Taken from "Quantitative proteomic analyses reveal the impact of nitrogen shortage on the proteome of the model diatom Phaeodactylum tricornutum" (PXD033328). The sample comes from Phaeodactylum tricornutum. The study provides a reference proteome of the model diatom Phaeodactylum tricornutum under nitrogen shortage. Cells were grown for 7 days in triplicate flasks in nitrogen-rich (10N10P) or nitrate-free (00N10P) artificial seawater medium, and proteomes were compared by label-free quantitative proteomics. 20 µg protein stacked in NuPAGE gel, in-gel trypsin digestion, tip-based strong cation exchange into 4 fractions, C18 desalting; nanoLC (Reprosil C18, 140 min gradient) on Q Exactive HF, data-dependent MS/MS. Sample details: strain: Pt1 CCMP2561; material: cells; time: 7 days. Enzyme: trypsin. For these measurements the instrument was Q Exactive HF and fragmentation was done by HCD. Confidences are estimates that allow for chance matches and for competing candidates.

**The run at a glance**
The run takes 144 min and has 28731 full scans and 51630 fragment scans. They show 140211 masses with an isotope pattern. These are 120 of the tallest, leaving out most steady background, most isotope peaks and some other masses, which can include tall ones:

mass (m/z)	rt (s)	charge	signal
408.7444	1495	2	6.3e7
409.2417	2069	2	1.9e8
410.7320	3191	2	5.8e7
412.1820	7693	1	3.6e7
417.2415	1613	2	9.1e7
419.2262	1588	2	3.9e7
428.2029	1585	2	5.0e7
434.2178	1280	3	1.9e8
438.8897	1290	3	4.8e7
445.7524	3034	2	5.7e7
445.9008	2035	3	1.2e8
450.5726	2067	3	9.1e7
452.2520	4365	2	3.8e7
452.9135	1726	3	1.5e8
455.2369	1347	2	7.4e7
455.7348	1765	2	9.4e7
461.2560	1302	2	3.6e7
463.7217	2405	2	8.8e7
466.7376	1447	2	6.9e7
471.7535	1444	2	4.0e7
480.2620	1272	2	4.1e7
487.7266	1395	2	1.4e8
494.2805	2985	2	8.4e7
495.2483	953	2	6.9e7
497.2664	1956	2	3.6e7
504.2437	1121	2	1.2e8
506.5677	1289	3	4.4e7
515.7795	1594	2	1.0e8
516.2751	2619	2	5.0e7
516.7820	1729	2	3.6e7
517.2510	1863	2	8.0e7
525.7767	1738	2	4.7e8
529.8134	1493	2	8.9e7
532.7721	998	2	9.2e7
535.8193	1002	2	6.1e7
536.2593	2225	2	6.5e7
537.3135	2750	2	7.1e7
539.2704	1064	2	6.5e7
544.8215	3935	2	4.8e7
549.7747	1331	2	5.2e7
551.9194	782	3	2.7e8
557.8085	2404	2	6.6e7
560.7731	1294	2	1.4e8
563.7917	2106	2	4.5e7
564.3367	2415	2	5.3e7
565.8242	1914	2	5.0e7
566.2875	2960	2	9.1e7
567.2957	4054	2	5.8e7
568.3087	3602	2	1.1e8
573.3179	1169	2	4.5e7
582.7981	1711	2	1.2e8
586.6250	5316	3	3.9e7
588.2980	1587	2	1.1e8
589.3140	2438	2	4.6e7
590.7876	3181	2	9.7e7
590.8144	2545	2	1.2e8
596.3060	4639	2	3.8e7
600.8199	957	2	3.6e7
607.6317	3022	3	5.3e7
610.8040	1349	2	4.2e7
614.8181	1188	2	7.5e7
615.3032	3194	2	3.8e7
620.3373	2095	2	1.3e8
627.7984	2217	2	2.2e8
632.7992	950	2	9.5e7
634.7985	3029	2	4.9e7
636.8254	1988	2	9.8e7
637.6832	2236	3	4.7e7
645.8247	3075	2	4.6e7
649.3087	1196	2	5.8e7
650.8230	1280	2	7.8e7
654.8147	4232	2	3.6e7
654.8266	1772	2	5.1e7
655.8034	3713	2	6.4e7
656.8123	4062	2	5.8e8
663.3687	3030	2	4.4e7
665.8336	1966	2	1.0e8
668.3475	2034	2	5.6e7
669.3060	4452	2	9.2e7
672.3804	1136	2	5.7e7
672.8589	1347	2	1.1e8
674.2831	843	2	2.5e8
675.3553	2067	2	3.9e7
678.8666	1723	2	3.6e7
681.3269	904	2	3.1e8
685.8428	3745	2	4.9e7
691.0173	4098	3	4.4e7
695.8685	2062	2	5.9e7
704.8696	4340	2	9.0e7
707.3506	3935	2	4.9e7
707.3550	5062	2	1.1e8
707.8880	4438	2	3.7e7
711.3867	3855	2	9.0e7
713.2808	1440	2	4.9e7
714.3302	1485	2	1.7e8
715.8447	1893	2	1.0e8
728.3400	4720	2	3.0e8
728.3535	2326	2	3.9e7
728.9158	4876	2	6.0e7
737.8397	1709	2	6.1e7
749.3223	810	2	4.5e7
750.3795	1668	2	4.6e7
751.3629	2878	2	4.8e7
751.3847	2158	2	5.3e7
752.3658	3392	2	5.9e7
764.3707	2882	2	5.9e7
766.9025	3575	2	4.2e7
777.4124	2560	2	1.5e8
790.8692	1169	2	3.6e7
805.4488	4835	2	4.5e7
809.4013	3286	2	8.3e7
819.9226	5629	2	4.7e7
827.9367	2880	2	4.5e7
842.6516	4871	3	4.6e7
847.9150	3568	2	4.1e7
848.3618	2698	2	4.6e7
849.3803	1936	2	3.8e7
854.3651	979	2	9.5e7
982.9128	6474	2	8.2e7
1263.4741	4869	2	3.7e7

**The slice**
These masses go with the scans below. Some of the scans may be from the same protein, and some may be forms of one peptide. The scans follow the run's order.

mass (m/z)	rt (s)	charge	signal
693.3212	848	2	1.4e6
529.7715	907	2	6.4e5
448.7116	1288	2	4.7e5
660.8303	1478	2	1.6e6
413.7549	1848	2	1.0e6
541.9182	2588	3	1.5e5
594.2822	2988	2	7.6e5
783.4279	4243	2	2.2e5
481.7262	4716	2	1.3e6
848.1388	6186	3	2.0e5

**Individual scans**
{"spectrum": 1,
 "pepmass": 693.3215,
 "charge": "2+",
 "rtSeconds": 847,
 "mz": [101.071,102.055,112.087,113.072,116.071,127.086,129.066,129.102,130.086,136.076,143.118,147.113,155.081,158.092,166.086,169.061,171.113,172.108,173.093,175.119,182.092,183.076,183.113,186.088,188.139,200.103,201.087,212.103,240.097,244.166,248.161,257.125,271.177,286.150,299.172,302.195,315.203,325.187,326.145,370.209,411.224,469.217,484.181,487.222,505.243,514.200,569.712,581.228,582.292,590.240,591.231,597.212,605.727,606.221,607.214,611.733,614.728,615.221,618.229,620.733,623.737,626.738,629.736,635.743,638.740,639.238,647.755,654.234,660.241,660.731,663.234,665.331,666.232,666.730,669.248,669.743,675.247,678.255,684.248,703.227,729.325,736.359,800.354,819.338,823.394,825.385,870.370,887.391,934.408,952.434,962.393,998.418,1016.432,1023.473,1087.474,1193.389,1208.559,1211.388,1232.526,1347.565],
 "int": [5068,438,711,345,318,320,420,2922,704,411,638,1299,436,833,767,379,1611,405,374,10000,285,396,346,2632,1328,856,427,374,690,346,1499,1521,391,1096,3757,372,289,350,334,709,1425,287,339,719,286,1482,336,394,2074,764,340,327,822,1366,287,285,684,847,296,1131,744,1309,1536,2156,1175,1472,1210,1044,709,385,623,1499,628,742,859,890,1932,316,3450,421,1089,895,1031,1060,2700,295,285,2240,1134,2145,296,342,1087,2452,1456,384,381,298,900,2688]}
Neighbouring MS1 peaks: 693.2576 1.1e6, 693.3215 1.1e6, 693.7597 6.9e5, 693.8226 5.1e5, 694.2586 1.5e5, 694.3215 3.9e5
Peak assignments:
- y(1)+ +K, 147.113
- y(2)+ +T, 248.161
- y(3)+ +Y, 411.224
- y(5)+ +GN, 582.292
- y(6)+ +M(ox), 729.325
- y(7)+ +A, 800.354
- y(8)+ +S, 887.391
- y(9)+ +E, 1016.432
- y(10)+ +A, 1087.474
- b(2)+ +LG, 171.113
- b(3)+ +Q, 299.172
- b(4)+ +A, 370.209
- y(1)-H2O+, 129.102
- y(1)-NH3+, 130.086
- y(6)-CH4SO+, 665.331
- y(7)-CH4SO+, 736.359
- y(8)-CH4SO+, 823.394
- y(8)-NH3+, 870.370
- y(9)-CH4SO+, 952.434
- y(9)-H2O+, 998.418
- y(10)-CH4SO+, 1023.473
- y(12)-CH4SO+, 1208.559
- a(2)+, 143.118
- a(3)+, 271.177
- internal-GQA, 257.125
- imm Q, 101.071
- imm E, 102.055
- imm Y, 136.076
Top candidate: LGQAESAM(ox)GNYTK
Confidence: 0.99
From: Activator of Hsp90 ATPase AHSA1-like N-terminal domain-containing protein (PHATRDRAFT_47589, B7G468)

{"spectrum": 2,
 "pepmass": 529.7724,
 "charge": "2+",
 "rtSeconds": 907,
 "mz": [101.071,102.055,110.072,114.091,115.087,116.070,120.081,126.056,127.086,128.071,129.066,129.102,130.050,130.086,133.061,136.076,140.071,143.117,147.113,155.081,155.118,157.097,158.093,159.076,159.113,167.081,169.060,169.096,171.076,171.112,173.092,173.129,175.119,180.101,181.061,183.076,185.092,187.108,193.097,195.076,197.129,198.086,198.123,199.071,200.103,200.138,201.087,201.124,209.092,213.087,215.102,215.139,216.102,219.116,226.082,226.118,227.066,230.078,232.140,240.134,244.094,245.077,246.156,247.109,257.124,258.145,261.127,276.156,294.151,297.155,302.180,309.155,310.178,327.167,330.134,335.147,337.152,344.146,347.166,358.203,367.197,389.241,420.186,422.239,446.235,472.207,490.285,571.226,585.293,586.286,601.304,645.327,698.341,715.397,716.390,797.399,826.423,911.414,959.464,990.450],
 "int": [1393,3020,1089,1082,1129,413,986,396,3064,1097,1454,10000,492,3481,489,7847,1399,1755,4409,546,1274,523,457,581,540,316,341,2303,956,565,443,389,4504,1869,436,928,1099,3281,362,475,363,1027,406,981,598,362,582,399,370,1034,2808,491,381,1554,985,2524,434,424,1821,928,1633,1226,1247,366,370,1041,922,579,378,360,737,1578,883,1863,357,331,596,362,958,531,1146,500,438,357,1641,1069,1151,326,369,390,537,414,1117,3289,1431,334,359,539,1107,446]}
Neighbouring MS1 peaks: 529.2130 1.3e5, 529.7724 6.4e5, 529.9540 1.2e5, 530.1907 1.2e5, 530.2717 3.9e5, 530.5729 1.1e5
Peak assignments:
- y(1)+ +K, 147.113
- y(2)+ +E, 276.156
- y(3)+ +I, 389.241
- y(4)+ +T, 490.285
- y(6)+ +PQ, 715.397
- y(6)++, 358.203
- y(8)+ +DE, 959.464
- b(2)+ +VD, 215.102
- b(3)+ +E, 344.146
- y(1)-H2O+, 129.102
- y(1)-NH3+, 130.086
- y(2)-H2O+, 258.145
- y(7)-H2O+, 826.423
- a(2)+, 187.108
- imm Q, 101.071
- imm E, 102.055
Top candidate: VDEPQTIEK
Confidence: 0.99
From: Activator of Hsp90 ATPase AHSA1-like N-terminal domain-containing protein (PHATRDRAFT_47589, B7G468)

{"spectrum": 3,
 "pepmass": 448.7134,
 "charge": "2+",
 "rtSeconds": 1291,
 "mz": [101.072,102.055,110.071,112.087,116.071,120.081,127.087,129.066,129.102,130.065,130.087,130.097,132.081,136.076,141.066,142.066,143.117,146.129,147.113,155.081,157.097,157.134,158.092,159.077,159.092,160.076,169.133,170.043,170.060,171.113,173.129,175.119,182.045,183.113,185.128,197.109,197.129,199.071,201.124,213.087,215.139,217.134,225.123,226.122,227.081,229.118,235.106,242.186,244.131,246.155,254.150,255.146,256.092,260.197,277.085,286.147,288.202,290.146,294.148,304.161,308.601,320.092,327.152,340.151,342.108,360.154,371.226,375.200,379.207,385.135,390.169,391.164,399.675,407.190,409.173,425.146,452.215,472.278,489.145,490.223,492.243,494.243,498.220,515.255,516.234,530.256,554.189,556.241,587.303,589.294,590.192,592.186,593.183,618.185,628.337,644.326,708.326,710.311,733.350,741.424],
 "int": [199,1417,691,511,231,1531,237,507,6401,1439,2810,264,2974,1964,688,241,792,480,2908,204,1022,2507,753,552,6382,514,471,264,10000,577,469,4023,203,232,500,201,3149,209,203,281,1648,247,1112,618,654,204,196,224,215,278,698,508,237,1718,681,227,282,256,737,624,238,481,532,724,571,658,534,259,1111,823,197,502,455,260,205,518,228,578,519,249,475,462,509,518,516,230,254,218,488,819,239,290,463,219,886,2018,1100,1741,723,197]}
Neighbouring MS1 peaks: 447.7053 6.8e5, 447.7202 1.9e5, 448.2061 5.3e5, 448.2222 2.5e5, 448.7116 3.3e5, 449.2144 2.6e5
Peak assignments:
- y(1)+ +K, 147.113
- y(2)+ +M(ox), 294.148
- y(3)+ +D, 409.173
- y(4)+ +F, 556.241
- y(5)++ +P, 327.152
- b(2)+ +VG, 157.097
- b(3)+ +S, 244.131
- y(1)-NH3+, 130.087
- y(3)-H2O+, 391.164
- y(4)-CH4SO+, 492.243
- y(7)-CH4SO+, 733.350
- y(7)-H2O++, 390.169
- b(3)-H2O+, 226.122
- a(2)+, 129.102
- imm F, 120.081
Top candidate: VGSPFDM(ox)K
Confidence: 0.99
From: Uncharacterized protein (PTTT1_LOCUS55710, A0A8J9X9R2)

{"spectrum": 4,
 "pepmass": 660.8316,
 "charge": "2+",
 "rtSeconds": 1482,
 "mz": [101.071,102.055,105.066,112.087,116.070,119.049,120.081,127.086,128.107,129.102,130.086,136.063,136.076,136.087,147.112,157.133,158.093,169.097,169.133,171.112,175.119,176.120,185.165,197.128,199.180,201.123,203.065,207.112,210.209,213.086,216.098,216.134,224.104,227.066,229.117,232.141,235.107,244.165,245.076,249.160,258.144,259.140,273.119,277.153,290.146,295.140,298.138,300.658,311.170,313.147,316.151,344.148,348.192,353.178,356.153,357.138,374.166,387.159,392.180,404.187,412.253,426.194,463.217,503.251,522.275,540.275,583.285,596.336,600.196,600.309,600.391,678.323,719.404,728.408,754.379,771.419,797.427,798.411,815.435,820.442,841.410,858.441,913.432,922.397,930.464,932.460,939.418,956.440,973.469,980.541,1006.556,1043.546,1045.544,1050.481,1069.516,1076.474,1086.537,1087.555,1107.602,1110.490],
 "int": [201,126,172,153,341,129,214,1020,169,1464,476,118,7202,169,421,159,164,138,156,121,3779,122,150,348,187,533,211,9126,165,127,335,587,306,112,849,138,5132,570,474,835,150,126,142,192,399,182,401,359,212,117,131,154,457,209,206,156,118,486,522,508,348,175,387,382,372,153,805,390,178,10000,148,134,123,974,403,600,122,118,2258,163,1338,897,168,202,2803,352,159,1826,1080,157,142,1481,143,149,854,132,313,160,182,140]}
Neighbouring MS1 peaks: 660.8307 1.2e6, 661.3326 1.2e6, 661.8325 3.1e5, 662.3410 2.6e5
Peak assignments: none
Top candidate: unassigned

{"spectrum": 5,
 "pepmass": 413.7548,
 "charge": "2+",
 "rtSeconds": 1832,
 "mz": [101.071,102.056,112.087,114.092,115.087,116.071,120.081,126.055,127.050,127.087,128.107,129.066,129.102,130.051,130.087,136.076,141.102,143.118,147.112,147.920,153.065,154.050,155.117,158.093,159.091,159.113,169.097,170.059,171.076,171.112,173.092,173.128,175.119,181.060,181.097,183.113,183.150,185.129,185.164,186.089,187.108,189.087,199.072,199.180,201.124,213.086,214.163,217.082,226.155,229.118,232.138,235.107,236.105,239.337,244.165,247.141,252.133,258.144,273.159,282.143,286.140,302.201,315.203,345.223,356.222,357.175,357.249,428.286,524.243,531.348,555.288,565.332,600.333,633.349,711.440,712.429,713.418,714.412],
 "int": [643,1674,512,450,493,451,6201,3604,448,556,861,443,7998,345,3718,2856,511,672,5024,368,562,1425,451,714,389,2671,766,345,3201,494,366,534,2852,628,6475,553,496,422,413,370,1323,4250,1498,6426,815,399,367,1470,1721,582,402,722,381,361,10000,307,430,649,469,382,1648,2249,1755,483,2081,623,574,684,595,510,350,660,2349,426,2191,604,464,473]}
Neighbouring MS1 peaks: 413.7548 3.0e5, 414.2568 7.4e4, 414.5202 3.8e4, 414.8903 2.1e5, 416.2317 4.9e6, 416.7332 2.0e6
Peak assignments:
- y(1)+ +K, 147.112
- y(2)+ +P, 244.165
- y(3)+ +A, 315.203
- y(4)+ +I, 428.286
- y(6)+ +GD, 600.333
- y(7)+ +I, 713.418
- y(1)-H2O+, 129.102
- y(1)-NH3+, 130.087
- y(2)-H2O+, 226.155
- b(6)-H2O+, 565.332
- a(2)+, 199.180
- internal-IGD, 286.140
- internal-GDIA, 357.175
Top candidate: LIGDIAPK
Confidence: 0.99
From: Activator of Hsp90 ATPase AHSA1-like N-terminal domain-containing protein (PHATRDRAFT_47589, B7G468)

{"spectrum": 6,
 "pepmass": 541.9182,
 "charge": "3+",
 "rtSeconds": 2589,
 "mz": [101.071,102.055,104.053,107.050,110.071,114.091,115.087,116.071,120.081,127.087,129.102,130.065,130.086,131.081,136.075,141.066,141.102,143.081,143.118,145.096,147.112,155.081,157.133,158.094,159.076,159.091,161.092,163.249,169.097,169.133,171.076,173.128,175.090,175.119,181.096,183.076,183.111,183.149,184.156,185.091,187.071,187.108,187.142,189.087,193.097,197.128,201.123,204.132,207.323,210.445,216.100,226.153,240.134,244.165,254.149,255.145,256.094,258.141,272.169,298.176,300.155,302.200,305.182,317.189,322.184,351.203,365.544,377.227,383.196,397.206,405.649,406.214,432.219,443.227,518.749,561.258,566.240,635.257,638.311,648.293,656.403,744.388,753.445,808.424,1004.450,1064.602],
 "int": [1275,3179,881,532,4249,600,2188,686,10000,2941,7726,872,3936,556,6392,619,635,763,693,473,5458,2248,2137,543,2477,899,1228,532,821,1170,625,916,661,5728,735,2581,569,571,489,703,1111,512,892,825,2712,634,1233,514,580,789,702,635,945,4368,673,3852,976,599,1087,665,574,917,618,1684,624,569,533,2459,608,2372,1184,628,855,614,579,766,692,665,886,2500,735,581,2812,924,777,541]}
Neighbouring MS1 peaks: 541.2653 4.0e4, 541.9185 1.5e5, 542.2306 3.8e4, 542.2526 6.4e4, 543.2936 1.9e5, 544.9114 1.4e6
Peak assignments:
- y(1)+ +R, 175.119
- y(3)+ +AA, 317.189
- y(4)+ +D, 432.219
- y(5)+ +E, 561.258
- y(6)+ +S, 648.293
- y(9)+ +NEL, 1004.450
- b(2)+ +TS, 189.087
- y(1)-NH3+, 158.094
- b(2)-H2O+, 171.076
- a(2)+, 161.092
- imm E, 102.055
- imm H, 110.071
- imm F, 120.081
Top candidate: TSFFHNELSEDAAR
Confidence: 0.99
From: Activator of Hsp90 ATPase AHSA1-like N-terminal domain-containing protein (PHATRDRAFT_47589, B7G468)

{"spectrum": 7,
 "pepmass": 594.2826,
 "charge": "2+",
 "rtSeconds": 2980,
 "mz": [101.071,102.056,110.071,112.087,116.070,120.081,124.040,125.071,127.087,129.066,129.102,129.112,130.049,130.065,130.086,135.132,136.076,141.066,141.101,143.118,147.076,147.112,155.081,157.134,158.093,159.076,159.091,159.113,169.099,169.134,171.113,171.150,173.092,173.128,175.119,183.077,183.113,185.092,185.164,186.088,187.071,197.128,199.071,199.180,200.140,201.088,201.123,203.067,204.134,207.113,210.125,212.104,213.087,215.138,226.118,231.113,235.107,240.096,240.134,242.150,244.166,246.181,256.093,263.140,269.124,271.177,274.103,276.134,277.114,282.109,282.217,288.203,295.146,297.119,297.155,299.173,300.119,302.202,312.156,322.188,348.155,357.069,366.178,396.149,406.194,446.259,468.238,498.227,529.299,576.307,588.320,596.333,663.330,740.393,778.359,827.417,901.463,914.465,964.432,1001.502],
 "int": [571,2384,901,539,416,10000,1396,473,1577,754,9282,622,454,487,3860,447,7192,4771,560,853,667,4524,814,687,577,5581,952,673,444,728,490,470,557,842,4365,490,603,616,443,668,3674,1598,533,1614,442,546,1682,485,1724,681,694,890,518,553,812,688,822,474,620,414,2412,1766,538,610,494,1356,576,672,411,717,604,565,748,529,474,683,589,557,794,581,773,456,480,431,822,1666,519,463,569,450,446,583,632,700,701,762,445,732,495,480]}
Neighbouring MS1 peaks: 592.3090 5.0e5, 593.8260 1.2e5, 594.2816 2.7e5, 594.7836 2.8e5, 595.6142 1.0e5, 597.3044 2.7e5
Peak assignments:
- y(1)+ +K, 147.112
- y(2)+ +V, 246.181
- y(4)+ +AE, 446.259
- y(6)+ +FF, 740.393
- y(7)+ +S, 827.417
- y(8)+ +S, 914.465
- y(9)+ +S, 1001.502
- b(2)+ +GE, 187.071
- b(3)+ +S, 274.103
- y(1)-H2O+, 129.102
- y(1)-NH3+, 130.086
- y(5)-NH3+, 576.307
- b(3)-H2O+, 256.093
- a(2)+, 159.076
- internal-FAE, 348.155
- internal-FFA, 366.178
- imm E, 102.056
- imm F, 120.081
Top candidate: GESSSFFAEVK
Confidence: 0.99
From: Uncharacterized protein (PTTT1_LOCUS55710, A0A8J9X9R2)

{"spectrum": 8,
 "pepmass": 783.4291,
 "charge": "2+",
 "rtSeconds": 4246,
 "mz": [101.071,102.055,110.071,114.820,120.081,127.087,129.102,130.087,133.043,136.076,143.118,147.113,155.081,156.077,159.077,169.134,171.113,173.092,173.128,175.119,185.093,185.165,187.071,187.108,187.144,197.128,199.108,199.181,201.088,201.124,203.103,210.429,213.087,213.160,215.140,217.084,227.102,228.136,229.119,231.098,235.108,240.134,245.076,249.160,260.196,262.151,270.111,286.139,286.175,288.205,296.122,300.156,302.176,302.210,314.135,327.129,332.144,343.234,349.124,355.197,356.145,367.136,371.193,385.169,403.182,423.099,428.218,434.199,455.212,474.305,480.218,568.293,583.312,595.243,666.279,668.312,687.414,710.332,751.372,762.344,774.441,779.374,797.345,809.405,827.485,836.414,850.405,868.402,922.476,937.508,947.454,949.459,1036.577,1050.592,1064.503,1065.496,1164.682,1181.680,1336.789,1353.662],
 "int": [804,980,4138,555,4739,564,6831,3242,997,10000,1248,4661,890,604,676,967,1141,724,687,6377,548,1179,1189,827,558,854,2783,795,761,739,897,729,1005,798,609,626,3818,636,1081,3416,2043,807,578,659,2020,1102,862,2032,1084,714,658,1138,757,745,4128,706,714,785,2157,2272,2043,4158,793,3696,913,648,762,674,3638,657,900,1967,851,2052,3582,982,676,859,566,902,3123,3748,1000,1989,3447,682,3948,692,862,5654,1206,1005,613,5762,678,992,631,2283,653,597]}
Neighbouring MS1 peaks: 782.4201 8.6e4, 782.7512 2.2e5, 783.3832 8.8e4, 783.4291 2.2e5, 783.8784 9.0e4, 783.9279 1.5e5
Peak assignments:
- y(1)+ +R, 175.119
- y(4)+ +SLV, 474.305
- y(6)+ +NV, 687.414
- y(7)+ +S, 774.441
- y(8)+ +Y, 937.508
- y(9)+ +L, 1050.592
- b(2)+ +TE, 231.098
- b(3)+ +T, 332.144
- b(4)+ +A, 403.182
- b(2)-H2O+, 213.087
- b(3)-H2O+, 314.135
- b(4)-H2O+, 385.169
- a(2)+, 203.103
- internal-TAI, 286.175
- imm E, 102.055
- imm Y, 136.076
Top candidate: TETAILYSNVSLVR
Confidence: 0.99
From: Activator of Hsp90 ATPase AHSA1-like N-terminal domain-containing protein (PHATRDRAFT_47589, B7G468)
Probably mixed in: NDHIDALAVDVPEKPEEVILK, 3+, precursor 782.08. Ions: y(1)+ 147.113, y(2)+ 260.196, b(3)+ 367.136, b(4)+ 480.218, b(5)+ 595.243, b(6)+ 666.279, y(7)+ 827.485, b(8)+ 850.405, b(10)+ 1064.503, y(10)+ 1181.680

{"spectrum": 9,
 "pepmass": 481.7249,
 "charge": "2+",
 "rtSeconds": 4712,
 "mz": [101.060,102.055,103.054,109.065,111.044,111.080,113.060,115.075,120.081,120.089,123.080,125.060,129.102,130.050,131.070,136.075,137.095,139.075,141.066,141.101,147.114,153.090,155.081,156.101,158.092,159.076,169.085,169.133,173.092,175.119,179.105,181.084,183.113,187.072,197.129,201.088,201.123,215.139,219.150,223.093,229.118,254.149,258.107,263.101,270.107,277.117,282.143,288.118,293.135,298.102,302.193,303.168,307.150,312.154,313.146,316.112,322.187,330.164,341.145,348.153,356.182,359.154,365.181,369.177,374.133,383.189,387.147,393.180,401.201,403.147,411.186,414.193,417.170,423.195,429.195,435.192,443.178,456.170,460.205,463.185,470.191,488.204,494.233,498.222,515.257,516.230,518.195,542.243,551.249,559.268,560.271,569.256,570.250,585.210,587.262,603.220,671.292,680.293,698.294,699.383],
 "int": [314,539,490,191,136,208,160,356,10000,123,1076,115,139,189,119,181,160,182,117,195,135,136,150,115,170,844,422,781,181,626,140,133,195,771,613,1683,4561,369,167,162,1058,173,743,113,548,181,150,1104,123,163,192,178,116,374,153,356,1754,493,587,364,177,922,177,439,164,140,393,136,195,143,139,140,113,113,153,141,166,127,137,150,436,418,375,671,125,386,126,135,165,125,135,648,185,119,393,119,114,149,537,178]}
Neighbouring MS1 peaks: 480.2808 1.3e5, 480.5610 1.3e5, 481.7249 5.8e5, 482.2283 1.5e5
Peak assignments: none
Top candidate: no confident match

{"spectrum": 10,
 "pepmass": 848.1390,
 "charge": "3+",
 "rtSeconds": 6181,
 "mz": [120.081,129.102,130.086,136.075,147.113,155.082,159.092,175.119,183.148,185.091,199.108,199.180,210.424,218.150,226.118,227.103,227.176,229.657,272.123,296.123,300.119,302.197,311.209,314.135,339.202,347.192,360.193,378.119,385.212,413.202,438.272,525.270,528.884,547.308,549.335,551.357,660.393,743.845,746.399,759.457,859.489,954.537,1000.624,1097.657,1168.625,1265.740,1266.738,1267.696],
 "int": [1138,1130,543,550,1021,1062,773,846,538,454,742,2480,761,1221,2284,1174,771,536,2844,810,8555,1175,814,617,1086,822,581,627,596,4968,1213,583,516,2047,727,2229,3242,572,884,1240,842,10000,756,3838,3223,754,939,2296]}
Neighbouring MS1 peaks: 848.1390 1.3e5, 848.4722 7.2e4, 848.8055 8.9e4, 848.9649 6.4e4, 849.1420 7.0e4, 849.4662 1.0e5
Peak assignments:
- y(1)+ +K, 147.113
- y(2)+ +A, 218.150
- y(3)+ +E, 347.192
- y(5)+ +VT, 547.308
- y(6)+ +L, 660.393
- y(7)+ +V, 759.457
- y(11)+, 1097.657
- y(11)++, 549.335
- y(13)+ +PA, 1265.740
- b(2)+ +LL, 227.176
- y(1)-H2O+, 129.102
- y(1)-NH3+, 130.086
- b(8)-H2O+, 859.489
- a(2)+, 199.180
- internal-APG, 226.118
- internal-SSP, 272.123
- internal-PES-H2O, 296.123
- internal-PES, 314.135
- internal-PGAL, 339.202
- internal-PGALV, 438.272
- internal-PGALVL, 551.357
- imm Y, 136.075
- y(13)+ 13C, 1266.738
Top candidate: LLATTYTLPESSPAPGALVLVTEAK
Confidence: 0.90
From: Activator of Hsp90 ATPase AHSA1-like N-terminal domain-containing protein (PHATRDRAFT_47589, B7G468)

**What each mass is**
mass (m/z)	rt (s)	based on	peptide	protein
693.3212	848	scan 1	LGQAESAM(ox)GNYTK	Activator of Hsp90 ATPase AHSA1-like N-terminal domain-containing protein (B7G468)
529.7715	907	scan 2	VDEPQTIEK	Activator of Hsp90 ATPase AHSA1-like N-terminal domain-containing protein (B7G468)
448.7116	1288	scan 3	VGSPFDM(ox)K	Uncharacterized protein (A0A8J9X9R2)
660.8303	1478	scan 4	no label	-
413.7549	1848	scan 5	LIGDIAPK	Activator of Hsp90 ATPase AHSA1-like N-terminal domain-containing protein (B7G468)
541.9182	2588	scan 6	TSFFHNELSEDAAR	Activator of Hsp90 ATPase AHSA1-like N-terminal domain-containing protein (B7G468)
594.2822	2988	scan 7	GESSSFFAEVK	Uncharacterized protein (A0A8J9X9R2)
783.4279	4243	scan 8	TETAILYSNVSLVR	Activator of Hsp90 ATPase AHSA1-like N-terminal domain-containing protein (B7G468)
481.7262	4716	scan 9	no label	-
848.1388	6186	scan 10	LLATTYTLPESSPAPGALVLVTEAK	Activator of Hsp90 ATPase AHSA1-like N-terminal domain-containing protein (B7G468)

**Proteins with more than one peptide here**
- Scans 1, 2, 5, 6, 8 and 10: 6 peptides of Activator of Hsp90 ATPase AHSA1-like N-terminal domain-containing protein (PHATRDRAFT_47589, B7G468). These scans cover residues 71-84, 114-126, 174-182, 232-253 and 297-321 of its 422 residues.
- Scans 3 and 7: 2 peptides of Uncharacterized protein (PTTT1_LOCUS55710, A0A8J9X9R2). These scans cover residues 105-115 and 123-130 of its 136 residues.